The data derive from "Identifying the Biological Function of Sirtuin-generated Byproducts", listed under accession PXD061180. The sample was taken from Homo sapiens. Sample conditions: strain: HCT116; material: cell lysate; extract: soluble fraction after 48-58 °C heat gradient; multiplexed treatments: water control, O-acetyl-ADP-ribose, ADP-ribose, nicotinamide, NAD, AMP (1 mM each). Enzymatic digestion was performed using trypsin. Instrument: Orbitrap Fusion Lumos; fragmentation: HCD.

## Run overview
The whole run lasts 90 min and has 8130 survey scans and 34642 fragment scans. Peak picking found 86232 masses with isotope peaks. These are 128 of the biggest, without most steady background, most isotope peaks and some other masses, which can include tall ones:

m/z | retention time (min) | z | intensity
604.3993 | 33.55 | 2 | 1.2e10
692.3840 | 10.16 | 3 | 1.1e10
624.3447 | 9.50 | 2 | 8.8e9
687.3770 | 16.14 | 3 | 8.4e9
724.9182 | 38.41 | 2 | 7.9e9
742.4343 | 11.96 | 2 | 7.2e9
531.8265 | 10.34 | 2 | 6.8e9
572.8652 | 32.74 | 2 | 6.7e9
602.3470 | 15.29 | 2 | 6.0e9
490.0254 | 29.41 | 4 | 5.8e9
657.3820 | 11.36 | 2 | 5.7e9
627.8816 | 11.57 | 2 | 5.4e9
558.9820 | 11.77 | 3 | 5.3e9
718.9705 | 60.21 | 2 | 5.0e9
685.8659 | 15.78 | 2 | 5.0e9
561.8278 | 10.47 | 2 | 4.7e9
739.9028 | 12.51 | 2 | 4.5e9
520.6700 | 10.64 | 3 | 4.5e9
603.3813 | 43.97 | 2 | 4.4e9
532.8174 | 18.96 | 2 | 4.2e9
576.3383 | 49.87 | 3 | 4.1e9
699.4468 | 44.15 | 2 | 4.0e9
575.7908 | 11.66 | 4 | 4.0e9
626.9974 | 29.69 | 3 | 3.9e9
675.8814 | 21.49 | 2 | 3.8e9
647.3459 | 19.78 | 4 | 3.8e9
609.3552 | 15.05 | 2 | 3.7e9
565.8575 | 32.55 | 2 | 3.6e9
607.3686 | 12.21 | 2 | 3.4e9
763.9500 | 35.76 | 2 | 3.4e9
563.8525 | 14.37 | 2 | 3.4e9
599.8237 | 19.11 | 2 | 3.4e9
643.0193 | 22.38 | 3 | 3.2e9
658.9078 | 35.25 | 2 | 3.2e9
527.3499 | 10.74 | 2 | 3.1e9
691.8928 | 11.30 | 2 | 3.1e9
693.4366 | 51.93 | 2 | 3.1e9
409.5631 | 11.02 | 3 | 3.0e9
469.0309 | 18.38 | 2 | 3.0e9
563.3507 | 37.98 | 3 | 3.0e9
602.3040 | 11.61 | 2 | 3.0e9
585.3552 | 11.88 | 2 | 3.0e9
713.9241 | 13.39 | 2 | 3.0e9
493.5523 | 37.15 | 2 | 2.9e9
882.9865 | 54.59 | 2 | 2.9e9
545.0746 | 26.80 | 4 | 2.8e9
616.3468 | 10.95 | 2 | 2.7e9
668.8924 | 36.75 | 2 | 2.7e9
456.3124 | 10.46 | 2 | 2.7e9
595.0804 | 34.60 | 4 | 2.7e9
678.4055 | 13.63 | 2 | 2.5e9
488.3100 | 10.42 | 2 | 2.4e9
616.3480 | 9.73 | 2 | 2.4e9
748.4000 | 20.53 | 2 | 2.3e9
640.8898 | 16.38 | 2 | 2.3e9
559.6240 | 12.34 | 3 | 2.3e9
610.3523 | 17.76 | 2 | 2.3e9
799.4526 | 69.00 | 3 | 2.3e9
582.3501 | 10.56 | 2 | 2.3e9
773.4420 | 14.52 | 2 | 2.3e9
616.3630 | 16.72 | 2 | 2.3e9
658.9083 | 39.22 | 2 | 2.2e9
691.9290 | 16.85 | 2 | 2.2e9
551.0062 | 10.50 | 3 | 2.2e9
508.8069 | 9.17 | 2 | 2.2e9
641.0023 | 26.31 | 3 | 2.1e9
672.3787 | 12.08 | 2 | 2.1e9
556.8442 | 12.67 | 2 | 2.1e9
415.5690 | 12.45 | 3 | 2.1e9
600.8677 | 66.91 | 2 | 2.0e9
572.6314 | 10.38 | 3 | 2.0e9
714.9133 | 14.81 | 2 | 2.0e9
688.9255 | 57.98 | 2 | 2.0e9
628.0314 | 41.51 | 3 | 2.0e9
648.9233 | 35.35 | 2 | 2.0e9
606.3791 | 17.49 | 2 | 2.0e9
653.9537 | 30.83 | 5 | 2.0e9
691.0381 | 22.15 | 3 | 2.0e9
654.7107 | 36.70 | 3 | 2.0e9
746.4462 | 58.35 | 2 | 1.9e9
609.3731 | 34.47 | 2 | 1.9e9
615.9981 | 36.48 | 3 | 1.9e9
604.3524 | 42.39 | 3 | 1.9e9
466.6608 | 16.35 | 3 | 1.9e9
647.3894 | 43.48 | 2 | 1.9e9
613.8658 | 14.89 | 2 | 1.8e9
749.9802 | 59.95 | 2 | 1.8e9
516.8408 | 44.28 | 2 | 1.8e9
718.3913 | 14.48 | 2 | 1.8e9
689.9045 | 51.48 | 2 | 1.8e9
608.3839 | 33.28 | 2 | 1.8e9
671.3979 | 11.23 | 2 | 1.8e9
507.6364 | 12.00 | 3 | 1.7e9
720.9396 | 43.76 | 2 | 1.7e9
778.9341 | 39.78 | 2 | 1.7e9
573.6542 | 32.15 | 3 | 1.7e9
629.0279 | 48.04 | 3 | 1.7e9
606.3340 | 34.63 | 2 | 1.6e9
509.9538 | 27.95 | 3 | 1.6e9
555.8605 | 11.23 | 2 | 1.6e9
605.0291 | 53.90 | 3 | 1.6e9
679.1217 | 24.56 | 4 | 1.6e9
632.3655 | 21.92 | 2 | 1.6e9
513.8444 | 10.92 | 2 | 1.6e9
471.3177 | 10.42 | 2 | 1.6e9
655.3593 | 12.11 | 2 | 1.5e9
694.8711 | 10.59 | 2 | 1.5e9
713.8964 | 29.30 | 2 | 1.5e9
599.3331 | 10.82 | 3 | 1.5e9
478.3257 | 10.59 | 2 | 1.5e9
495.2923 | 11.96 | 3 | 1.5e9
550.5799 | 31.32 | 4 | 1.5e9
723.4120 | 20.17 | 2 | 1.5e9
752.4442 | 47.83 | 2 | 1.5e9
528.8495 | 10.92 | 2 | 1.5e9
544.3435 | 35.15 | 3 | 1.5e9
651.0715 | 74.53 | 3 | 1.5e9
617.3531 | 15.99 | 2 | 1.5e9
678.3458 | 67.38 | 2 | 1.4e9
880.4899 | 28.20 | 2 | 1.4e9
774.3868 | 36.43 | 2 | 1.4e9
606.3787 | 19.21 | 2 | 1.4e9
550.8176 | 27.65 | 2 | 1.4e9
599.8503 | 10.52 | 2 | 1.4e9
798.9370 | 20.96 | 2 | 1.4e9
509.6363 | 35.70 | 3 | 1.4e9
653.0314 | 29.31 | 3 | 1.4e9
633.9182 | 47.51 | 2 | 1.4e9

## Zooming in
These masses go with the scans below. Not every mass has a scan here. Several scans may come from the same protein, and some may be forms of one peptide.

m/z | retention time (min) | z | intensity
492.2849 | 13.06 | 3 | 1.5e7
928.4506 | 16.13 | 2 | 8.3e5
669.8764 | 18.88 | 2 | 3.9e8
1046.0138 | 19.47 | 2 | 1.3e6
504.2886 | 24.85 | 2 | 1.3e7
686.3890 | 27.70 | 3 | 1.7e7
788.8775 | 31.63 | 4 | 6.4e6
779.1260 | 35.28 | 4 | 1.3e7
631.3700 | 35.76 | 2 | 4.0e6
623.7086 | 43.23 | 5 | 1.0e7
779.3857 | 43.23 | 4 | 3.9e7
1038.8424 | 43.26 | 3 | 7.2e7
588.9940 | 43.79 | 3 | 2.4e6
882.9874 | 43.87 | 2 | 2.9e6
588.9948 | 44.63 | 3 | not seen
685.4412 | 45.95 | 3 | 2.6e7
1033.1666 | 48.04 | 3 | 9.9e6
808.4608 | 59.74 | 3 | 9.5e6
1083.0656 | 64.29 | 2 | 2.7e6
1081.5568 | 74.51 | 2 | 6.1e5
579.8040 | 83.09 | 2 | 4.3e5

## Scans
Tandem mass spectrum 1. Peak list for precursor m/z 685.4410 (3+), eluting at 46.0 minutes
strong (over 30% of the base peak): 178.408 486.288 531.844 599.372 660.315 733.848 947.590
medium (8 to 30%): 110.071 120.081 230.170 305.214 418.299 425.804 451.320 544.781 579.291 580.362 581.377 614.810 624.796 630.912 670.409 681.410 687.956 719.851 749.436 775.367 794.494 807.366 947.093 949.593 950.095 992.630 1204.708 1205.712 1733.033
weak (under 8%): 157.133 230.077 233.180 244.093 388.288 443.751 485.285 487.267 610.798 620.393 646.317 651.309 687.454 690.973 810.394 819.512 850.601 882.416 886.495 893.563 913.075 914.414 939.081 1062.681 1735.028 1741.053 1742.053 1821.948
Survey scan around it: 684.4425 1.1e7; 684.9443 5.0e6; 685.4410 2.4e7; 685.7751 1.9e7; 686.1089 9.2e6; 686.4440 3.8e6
Putative IDs:
  (+304.21)-LK(+304.21)PDVVITEK(+304.21), probability 99%
Peak labels: intact tag = 305.214, b1 = 418.299, b2^2+ = 425.804, y1 = 451.320, b4^2+ = 531.844, y2 = 580.362, b5^2+ = 581.377, b6^2+ = 630.912, y3 = 681.410, b7^2+ = 687.454, y4 = 794.494, b2 = 850.601, y5 = 893.563, y6 = 992.630, b4 = 1062.681, y8 = 1204.708, y8 13C = 1205.712

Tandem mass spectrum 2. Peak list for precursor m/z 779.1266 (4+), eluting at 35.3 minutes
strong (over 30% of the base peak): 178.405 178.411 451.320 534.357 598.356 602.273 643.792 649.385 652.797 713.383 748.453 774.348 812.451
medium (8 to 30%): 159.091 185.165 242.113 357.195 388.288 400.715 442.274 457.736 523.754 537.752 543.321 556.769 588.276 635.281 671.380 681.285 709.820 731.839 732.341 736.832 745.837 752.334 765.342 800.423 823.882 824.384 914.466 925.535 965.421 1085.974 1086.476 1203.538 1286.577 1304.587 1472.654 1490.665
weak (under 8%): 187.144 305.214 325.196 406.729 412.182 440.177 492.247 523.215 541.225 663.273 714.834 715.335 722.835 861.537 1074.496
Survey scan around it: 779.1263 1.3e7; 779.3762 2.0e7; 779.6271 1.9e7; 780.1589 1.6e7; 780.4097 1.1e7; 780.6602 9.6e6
Putative IDs:
  (+304.21)-HTQENC(+57.02)ETWGVN(-17.03)GETGTLVDM(+15.99)K(+304.21), probability 70%
Peak labels: imm. W = 159.091, intact tag = 305.214, y3-64^2+ = 325.196, y3^2+ = 357.195, b4^2+ = 400.715, y4^2+ = 406.729, b1 = 442.274, y1 = 451.320, b5^2+ = 457.736, y2-64 = 534.357, b6^2+ = 537.752, b2 = 543.321, y2 = 598.356, b7^2+ = 602.273, b8-18^2+ = 643.792, y3-64 = 649.385, b8^2+ = 652.797, b3 = 671.380, y3 = 713.383, b9-18^2+ = 736.832, b9^2+ = 745.837, y4-64 = 748.453, b10-18^2+ = 765.342, b10^2+ = 774.348, b4 = 800.423, y4 = 812.451, b11^2+ = 823.882, b11^2+ 13C = 824.384, y5-64 = 861.537, b5 = 914.466, y5 = 925.535, b14^2+ = 965.421, b6 = 1074.496, b17-18^2+ = 1085.974, b17-17^2+ = 1086.476, b7 = 1203.538, b8-18 = 1286.577, b8 = 1304.587, b9-18 = 1472.654, b9 = 1490.665

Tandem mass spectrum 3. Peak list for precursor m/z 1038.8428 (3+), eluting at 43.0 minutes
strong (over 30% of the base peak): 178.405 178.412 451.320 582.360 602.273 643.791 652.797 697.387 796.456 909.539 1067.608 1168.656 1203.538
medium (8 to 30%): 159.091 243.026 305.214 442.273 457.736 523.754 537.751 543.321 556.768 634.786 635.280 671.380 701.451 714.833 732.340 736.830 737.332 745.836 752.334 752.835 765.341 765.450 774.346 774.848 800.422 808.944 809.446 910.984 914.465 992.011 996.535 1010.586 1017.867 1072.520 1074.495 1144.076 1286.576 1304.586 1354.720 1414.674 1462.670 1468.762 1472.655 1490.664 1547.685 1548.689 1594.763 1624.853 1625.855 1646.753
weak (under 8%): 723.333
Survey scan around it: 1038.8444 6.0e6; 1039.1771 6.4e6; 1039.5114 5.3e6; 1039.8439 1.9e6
Putative IDs:
  (+304.21)-HTQENC(+57.02)ETWGVNGETGTLVDMK(+304.21), probability 99%
Peak labels: imm. W = 159.091, intact tag = 305.214, b1 = 442.273, y1 = 451.320, b5^2+ = 457.736, b6^2+ = 537.751, b2 = 543.321, y2 = 582.360, b7^2+ = 602.273, b8-18^2+ = 643.791, b8^2+ = 652.797, b3 = 671.380, y3 = 697.387, b9-18^2+ = 736.830, b9-18^2+ 13C = 737.332, b9^2+ = 745.836, b10-18^2+ = 765.341, b10^2+ = 774.346, b10^2+ 13C = 774.848, y4 = 796.456, b4 = 800.422, y5 = 909.539, b5 = 914.465, y6 = 1010.586, y7 = 1067.608, b6 = 1074.495, y8 = 1168.656, b7 = 1203.538, b8-18 = 1286.576, b8 = 1304.586, y10 = 1354.720, a9 = 1462.670, y11 = 1468.762, b9-18 = 1472.655, b9 = 1490.664, b10 = 1547.685, b10 13C = 1548.689, y13 = 1624.853, y13 13C = 1625.855, b11 = 1646.753

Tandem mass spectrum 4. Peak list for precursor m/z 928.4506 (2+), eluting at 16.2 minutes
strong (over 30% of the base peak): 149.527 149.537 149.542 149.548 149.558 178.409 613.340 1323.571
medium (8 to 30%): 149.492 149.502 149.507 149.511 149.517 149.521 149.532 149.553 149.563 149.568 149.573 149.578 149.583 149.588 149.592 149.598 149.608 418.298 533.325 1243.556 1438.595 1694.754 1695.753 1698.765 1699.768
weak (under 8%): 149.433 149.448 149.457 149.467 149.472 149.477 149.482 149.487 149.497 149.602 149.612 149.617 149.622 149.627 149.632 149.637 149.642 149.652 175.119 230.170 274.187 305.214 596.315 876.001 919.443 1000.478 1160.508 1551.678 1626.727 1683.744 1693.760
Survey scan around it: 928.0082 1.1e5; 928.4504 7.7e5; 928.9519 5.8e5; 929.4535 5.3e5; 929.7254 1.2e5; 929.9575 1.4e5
Putative IDs:
  (+304.21)-LDYC(+57.02)GGSGEPGGVQR, probability 90%
Peak labels: y1 = 175.119, intact tag = 305.214, b1 = 418.298, b2 = 533.325, y6-17 = 596.315, y6 = 613.340, precursor-18^2+ = 919.443, y11 = 1000.478, y12 = 1160.508, b9 = 1243.556, y13 = 1323.571, y14 = 1438.595

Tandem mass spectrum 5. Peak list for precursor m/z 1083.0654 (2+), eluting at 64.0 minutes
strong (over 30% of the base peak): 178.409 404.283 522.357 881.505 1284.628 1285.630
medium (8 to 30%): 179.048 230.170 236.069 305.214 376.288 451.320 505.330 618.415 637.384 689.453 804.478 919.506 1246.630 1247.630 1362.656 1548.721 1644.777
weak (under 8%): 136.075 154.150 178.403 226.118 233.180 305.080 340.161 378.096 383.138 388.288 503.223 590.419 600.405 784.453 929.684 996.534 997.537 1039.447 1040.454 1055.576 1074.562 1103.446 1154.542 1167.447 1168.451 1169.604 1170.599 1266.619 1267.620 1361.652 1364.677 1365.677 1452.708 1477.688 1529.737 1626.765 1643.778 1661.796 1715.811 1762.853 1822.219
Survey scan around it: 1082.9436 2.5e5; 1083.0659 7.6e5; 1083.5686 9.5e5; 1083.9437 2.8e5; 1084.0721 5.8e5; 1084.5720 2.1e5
Putative IDs:
  (+304.21)-VTIADDYSDPFDAK(+304.21), probability 99%
Peak labels: imm. Y = 136.075, intact tag = 305.214, a1 = 376.288, b1 = 404.283, y1 = 451.320, b2 = 505.330, y2 = 522.357, a3 = 590.419, b3-18 = 600.405, b3 = 618.415, y3 = 637.384, b4 = 689.453, y4 = 784.453, b5 = 804.478, y5 = 881.505, b6 = 919.506, y6 = 996.534, precursor-17^2+ = 1074.562, b8 = 1169.604, b8 13C = 1170.599, y8 = 1246.630, y8 13C = 1247.630, b9-18 = 1266.619, b9-18 13C = 1267.620, b9 = 1284.628, b9 13C = 1285.630, y9 = 1361.652, b12 = 1643.778

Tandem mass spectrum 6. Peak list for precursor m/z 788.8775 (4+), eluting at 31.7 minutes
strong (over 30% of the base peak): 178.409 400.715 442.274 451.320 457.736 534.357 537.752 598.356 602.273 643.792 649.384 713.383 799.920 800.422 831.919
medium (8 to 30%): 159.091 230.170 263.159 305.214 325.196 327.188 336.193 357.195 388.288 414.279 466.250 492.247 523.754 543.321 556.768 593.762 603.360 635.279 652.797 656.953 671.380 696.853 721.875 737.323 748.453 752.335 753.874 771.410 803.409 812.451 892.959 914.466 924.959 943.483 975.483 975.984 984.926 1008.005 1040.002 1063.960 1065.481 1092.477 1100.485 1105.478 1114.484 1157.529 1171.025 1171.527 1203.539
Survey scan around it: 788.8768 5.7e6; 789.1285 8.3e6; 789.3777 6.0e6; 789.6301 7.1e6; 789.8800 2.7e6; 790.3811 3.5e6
Relative to scan 3, the neutral mass is about 37.97 Da heavier. Shared peaks include that scan's b4, b5, b5^2+, b6^2+, b7, b7^2+, b8^2+ and y1.
Putative IDs:
  (+304.21)-HTQENC(+57.02)ETWGVNGETGTLVDM(+15.99)K(+304.21) plus a sodium ion in place of a proton (+21.982 Da), site not determined, probability 90%
Peak labels: imm. W = 159.091, b2-18^2+ = 263.159, intact tag = 305.214, y3-64^2+ = 325.196, b3-18^2+ = 327.188, b3^2+ = 336.193, y3^2+ = 357.195, b4^2+ = 400.715, a1 = 414.279, b1 = 442.274, y1 = 451.320, b5^2+ = 457.736, y2-64 = 534.357, b6^2+ = 537.752, b2 = 543.321, b7-17^2+ = 593.762, y2 = 598.356, b7^2+ = 602.273, b8-18^2+ = 643.792, y3-64 = 649.384, b8^2+ = 652.797, b3 = 671.380, y10^2+ = 696.853, y3 = 713.383, y11-64^2+ = 721.875, b9-17^2+ = 737.323, y4-64 = 748.453, y11^2+ = 753.874, y12-64^2+ = 771.410, y13-64^2+ = 799.920, b4 = 800.422, y12^2+ = 803.409, y4 = 812.451, y13^2+ = 831.919, y14-64^2+ = 892.959, b5 = 914.466, y14^2+ = 924.959, y15-64^2+ = 943.483, y15^2+ = 975.483, y15^2+ 13C = 975.984, b14^2+ = 984.926, y16-64^2+ = 1008.005, y16^2+ = 1040.002, b16^2+ = 1063.960, b17-18^2+ = 1105.478, b17^2+ = 1114.484, b18^2+ = 1171.025, b18^2+ 13C = 1171.527, b7 = 1203.539

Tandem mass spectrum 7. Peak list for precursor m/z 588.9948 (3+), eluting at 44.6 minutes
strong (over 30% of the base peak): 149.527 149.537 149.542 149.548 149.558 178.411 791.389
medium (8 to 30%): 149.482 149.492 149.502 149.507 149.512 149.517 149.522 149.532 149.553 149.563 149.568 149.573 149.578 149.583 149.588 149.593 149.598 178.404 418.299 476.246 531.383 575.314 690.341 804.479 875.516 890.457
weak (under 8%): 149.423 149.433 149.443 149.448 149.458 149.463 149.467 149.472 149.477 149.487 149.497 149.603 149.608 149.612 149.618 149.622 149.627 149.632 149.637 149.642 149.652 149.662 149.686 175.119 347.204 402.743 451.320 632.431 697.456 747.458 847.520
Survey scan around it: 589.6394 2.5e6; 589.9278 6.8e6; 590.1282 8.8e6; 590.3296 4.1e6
Putative IDs:
  (+304.21)-LLTDGAVTDVEATR, probability 99%
Peak labels: y1 = 175.119, y3 = 347.204, b1 = 418.299, y4 = 476.246, b2 = 531.383, y5 = 575.314, b3 = 632.431, y6 = 690.341, b4 = 747.458, y7 = 791.389, b5 = 804.479, a6 = 847.520, b6 = 875.516, y8 = 890.457

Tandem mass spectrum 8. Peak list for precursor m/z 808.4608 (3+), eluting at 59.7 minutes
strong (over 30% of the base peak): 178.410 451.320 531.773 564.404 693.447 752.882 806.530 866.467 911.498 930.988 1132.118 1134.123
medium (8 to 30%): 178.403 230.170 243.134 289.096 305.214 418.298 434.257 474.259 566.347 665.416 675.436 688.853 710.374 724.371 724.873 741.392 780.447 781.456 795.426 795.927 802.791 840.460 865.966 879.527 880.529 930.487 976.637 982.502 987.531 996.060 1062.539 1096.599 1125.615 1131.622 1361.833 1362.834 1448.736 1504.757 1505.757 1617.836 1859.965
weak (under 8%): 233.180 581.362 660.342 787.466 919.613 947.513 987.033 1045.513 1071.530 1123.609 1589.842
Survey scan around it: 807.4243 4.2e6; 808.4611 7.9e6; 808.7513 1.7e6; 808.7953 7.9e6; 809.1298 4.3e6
Putative IDs:
  (+304.21)-ELREDDVGTGAGLLEIK(+304.21), probability 99%
Peak labels: int. LE = 243.134, intact tag = 305.214, b1 = 434.257, y1 = 451.320, b5^2+ = 474.259, b6^2+ = 531.773, y2 = 564.404, b9^2+ = 660.342, y3-18 = 675.436, b10^2+ = 688.853, y3 = 693.447, b11^2+ = 724.371, b11^2+ 13C = 724.873, b12^2+ = 752.882, precursor-17^3+ = 802.791, y4 = 806.530, b14^2+ = 865.966, b14^2+ 13C = 866.467, y5 = 919.613, b15^2+ = 930.487, b15^2+ 13C = 930.988, b5 = 947.513, y6 = 976.637, b16^2+ = 987.033, b16^2+ 13C = 987.531, b6-17 = 1045.513, b6 = 1062.539, y11 = 1361.833, y11 13C = 1362.834, b12 = 1504.757, b12 13C = 1505.757, a13 = 1589.842, b13 = 1617.836, b15 = 1859.965

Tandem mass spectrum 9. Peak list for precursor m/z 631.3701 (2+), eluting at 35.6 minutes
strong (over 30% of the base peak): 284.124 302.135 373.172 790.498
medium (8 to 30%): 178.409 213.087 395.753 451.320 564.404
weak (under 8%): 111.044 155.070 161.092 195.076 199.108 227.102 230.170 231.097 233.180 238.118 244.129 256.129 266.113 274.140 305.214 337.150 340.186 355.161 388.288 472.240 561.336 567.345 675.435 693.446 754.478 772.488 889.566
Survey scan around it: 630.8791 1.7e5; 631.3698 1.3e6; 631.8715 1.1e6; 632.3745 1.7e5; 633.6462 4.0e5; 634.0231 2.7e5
Putative IDs:
  (+42.01)-STAAVPELK(+304.21), probability 99%
Peak labels: int. PE-28 = 199.108, b2-18 = 213.087, int. PE = 227.102, b2 = 231.097, int. TAA = 244.129, a3 = 274.140, b3-18 = 284.124, b3 = 302.135, intact tag = 305.214, int. PEL = 340.186, b4-18 = 355.161, b4 = 373.172, y4^2+ = 395.753, y1 = 451.320, b5 = 472.240, y2 = 564.404, y3-18 = 675.435, y3 = 693.446, y4-18 = 772.488, y4 = 790.498, y5 = 889.566

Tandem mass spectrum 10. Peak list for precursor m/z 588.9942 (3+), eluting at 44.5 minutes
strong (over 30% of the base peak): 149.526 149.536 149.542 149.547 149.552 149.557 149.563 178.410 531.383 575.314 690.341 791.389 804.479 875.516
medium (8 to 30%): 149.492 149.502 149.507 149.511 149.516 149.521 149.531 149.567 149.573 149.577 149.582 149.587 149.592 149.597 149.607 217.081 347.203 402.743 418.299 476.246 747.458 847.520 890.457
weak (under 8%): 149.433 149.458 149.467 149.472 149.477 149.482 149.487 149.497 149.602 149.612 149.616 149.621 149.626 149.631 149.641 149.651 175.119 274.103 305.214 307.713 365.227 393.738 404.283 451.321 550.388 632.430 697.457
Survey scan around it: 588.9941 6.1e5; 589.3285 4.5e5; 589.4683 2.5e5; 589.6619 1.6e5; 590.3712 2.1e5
The same precursor as scan 7 and at about the same time. Recurring here: scan 7's b6, y1, y3, y4, y5, y6, y7 and y8.
Putative IDs:
  (+304.21)-LLTDGAVTDVEATR, probability 99%
Peak labels: y1 = 175.119, int. TDG = 274.103, intact tag = 305.214, y3 = 347.203, b1 = 418.299, y4 = 476.246, b2 = 531.383, y5 = 575.314, b3 = 632.430, y6 = 690.341, b4 = 747.458, y7 = 791.389, b5 = 804.479, a6 = 847.520, b6 = 875.516, y8 = 890.457

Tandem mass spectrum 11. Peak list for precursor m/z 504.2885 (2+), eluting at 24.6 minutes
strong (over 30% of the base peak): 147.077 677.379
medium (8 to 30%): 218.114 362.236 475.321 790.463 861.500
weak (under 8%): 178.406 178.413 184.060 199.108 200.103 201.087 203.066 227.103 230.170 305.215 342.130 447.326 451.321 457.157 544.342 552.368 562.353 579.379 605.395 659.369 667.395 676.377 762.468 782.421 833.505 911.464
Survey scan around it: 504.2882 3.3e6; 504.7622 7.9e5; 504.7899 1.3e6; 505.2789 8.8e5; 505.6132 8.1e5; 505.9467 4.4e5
Putative IDs:
  (+304.21)-GISDLAQ, probability 99%
Peak labels: y1 = 147.077, y2-18 = 200.103, y2-17 = 201.087, int. SD = 203.066, y2 = 218.114, intact tag = 305.215, b1 = 362.236, a2 = 447.326, b2 = 475.321, b3-18 = 544.342, b3 = 562.353, b4-18 = 659.369, b4 = 677.379, a5 = 762.468, b5 = 790.463, a6 = 833.505, b6 = 861.500

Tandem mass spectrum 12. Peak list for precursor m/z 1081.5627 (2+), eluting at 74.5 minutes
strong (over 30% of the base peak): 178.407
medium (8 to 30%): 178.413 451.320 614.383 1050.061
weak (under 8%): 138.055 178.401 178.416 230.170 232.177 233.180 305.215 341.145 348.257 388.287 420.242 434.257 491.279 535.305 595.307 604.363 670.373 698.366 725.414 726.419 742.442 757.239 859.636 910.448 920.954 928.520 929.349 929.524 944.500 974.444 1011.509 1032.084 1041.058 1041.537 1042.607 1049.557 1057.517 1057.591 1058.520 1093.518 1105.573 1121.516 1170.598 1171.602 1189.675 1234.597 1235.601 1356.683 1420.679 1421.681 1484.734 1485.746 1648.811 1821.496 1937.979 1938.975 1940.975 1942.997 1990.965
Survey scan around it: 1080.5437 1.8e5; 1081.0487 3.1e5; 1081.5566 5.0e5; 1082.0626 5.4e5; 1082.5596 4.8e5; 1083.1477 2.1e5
Putative IDs:
  (+304.21)-ETYM(+15.99)EFLWQYK(+304.21), probability 99%
Peak labels: intact tag = 305.215, b1 = 434.257, y1 = 451.320, b2 = 535.305, y2 = 614.383, a3 = 670.373, b3 = 698.366, y3-17 = 725.414, y3 = 742.442, b5-64 = 910.448, y4 = 928.520, y4 13C = 929.524, b5 = 974.444, precursor-64^2+ = 1049.557, b6-64 = 1057.517, b6-64 13C = 1058.520, a6 = 1093.518, b6 = 1121.516, b7-64 = 1170.598, b7-64 13C = 1171.602, b7 = 1234.597, b8-64 = 1356.683, b8 = 1420.679, b8 13C = 1421.681, b9-64 = 1484.734, b9-64 13C = 1485.746

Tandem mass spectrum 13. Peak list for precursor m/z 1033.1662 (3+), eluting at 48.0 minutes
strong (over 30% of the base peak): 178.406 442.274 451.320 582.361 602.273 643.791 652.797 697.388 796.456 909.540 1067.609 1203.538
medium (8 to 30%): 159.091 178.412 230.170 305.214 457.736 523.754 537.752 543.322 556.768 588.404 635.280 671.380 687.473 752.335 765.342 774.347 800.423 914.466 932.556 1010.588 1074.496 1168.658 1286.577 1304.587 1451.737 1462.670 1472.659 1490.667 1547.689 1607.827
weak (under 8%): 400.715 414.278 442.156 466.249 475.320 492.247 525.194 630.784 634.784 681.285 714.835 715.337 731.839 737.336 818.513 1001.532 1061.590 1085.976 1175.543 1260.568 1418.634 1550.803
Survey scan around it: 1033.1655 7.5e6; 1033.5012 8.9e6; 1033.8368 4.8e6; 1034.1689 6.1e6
Compared with scan 3, the neutral mass is about 17.03 Da lighter. The peaks in common include that scan's y1, y2, y3, y4, y5, y6, y7 and y8. Shifted by that mass: that scan's y11 to 1451.737, y13 to 1607.827.
Putative IDs:
  (+304.21)-HTQENC(+57.02)ETWGVN(-17.03)GETGTLVDMK(+304.21), probability 70%
Peak labels: imm. W = 159.091, intact tag = 305.214, b4^2+ = 400.715, a1 = 414.278, b1 = 442.274, y1 = 451.320, b5^2+ = 457.736, b6^2+ = 537.752, b2 = 543.322, y2 = 582.361, b7^2+ = 602.273, b8-18^2+ = 643.791, b8^2+ = 652.797, b3 = 671.380, y3 = 697.388, b10-18^2+ = 765.342, b10^2+ = 774.347, y4 = 796.456, b4 = 800.423, y5 = 909.540, b5 = 914.466, y6 = 1010.588, y7 = 1067.609, b6 = 1074.496, b17-18^2+ = 1085.976, y8 = 1168.658, a7 = 1175.543, b7 = 1203.538, b8-18 = 1286.577, b8 = 1304.587, y11 = 1451.737, a9 = 1462.670, b9-18 = 1472.659, b9 = 1490.667, b10 = 1547.689, y12 = 1550.803, y13 = 1607.827

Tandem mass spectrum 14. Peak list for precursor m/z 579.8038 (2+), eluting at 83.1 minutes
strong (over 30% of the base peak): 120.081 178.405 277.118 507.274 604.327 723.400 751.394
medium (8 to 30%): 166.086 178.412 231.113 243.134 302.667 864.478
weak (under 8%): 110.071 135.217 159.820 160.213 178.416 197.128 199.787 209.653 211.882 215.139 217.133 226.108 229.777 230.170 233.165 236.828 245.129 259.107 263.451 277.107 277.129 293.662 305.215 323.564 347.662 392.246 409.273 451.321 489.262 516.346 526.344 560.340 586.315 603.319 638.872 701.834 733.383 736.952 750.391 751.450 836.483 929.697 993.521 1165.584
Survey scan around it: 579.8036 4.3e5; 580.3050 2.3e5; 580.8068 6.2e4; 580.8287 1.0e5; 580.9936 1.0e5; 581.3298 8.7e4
Putative IDs:
  (+304.21)-SDPFLEF, probability 99%
Peak labels: imm. F = 120.081, y1 = 166.086, int. LE-28 = 215.139, int. PF-28 = 217.133, int. LE = 243.134, int. PF = 245.129, y2-18 = 277.118, intact tag = 305.215, b1 = 392.246, b2-18 = 489.262, b2 = 507.274, b3-18 = 586.315, b3 = 604.327, a4 = 723.400, b4-18 = 733.383, b4 = 751.394, a5 = 836.483, b5 = 864.478, b6 = 993.521

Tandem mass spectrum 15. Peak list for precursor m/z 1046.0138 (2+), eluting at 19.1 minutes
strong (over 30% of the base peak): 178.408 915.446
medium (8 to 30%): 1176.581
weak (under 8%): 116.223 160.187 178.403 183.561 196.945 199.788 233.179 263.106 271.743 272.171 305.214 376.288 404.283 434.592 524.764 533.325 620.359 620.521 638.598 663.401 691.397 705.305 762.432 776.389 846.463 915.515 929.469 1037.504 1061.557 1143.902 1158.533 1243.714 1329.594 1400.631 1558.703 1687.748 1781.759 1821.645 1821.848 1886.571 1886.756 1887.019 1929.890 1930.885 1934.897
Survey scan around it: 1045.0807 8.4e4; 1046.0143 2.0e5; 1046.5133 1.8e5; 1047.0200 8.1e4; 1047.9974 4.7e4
Putative IDs:
  (+304.21)-VESAAGGGAGDPLGGAC(+57.02)AGGR, probability 90%
Peak labels: intact tag = 305.214, a1 = 376.288, b1 = 404.283, b2 = 533.325, b3 = 620.359, a4 = 663.401, b4 = 691.397, y8 = 705.305, b5 = 762.432, y10 = 915.446, precursor-17^2+ = 1037.504, b10 = 1061.557, y13 = 1158.533, b11 = 1176.581, y16 = 1329.594, y17 = 1400.631, y19 = 1558.703, y20 = 1687.748

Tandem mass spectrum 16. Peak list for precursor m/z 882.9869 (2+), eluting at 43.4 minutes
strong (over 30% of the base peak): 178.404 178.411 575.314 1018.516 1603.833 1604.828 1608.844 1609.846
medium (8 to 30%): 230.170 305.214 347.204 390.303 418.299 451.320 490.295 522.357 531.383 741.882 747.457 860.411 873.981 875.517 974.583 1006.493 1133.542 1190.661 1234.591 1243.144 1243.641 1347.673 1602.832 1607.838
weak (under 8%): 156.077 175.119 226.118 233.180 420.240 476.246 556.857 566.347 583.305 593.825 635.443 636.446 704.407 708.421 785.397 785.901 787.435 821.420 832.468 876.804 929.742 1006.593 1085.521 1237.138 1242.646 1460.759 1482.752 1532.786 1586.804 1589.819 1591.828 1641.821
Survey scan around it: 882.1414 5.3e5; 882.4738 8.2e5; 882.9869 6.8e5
The same neutral mass as scan 10, at another charge. The peaks in common include scan 10's b1, b2, b4, b6, y1, y3, y4 and y5.
Putative IDs:
  (+304.21)-LLTDGAVTDVEATR, probability 99%
Peak labels: y1 = 175.119, intact tag = 305.214, y3 = 347.204, a1 = 390.303, b1 = 418.299, y4 = 476.246, b2 = 531.383, y5 = 575.314, b4 = 747.457, precursor-18^2+ = 873.981, b6 = 875.517, b7 = 974.583, y10 = 1018.516, y11 = 1133.542, b9 = 1190.661, y12 = 1234.591, y13 = 1347.673

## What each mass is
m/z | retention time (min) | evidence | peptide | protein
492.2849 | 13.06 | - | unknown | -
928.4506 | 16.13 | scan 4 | (+304.21)-LDYC(+57.02)GGSGEPGGVQR | SHB
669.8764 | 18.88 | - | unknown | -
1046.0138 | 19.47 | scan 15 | (+304.21)-VESAAGGGAGDPLGGAC(+57.02)AGGR | SHB
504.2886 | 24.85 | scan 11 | (+304.21)-GISDLAQ | CCT3
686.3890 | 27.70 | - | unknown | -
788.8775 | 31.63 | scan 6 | (+304.21)-HTQENC(+57.02)ETWGVNGETGTLVDM(+15.99)K(+304.21) + a sodium ion in place of a proton (+21.982 Da) (site open) | CCT3
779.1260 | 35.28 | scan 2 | (+304.21)-HTQENC(+57.02)ETWGVN(-17.03)GETGTLVDM(+15.99)K(+304.21) (uncertain) | CCT3, if the peptide is right
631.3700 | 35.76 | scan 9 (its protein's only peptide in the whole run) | (+42.01)-STAAVPELK(+304.21) | NUDT16L1 (rests on one peptide)
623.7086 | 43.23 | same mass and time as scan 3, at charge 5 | (+304.21)-HTQENC(+57.02)ETWGVNGETGTLVDMK(+304.21) | CCT3
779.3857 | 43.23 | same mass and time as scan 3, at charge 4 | (+304.21)-HTQENC(+57.02)ETWGVNGETGTLVDMK(+304.21) | CCT3
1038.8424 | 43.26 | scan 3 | (+304.21)-HTQENC(+57.02)ETWGVNGETGTLVDMK(+304.21) | CCT3
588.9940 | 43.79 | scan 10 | (+304.21)-LLTDGAVTDVEATR | CPNE1
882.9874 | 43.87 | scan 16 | (+304.21)-LLTDGAVTDVEATR | CPNE1
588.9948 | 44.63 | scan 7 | (+304.21)-LLTDGAVTDVEATR | CPNE1
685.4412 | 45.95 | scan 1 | (+304.21)-LK(+304.21)PDVVITEK(+304.21) | CCT3
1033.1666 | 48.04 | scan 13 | (+304.21)-HTQENC(+57.02)ETWGVN(-17.03)GETGTLVDMK(+304.21) (uncertain) | CCT3, if the peptide is right
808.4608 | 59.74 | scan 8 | (+304.21)-ELREDDVGTGAGLLEIK(+304.21) | CCT3
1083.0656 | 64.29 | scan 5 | (+304.21)-VTIADDYSDPFDAK(+304.21) | SHB
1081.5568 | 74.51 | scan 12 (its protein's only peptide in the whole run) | (+304.21)-ETYM(+15.99)EFLWQYK(+304.21) | NUF2 (rests on one peptide)
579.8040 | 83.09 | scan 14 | (+304.21)-SDPFLEF | CPNE1 (or a close relative)

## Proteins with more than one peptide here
- Scans 1, 3, 6, 8 and 11: 4 peptides of T-complex protein 1 subunit gamma (CCT3, P49368). These scans cover residues 285-301, 337-353 and 470-491 of its 545 residues. Scans 2 and 13 may belong here too.
- Scans 4, 5 and 15: 3 peptides of SH2 domain-containing adapter protein B (SHB, Q15464). These scans cover residues 112-126, 188-208 and 240-253 of its 509 residues.
- Scans 7, 10, 14 and 16: 2 peptides of Copine-1 (CPNE1, Q99829). These scans cover residues 158-164 and 419-432 of its 537 residues. 1 of the peptides could also come from a close relative.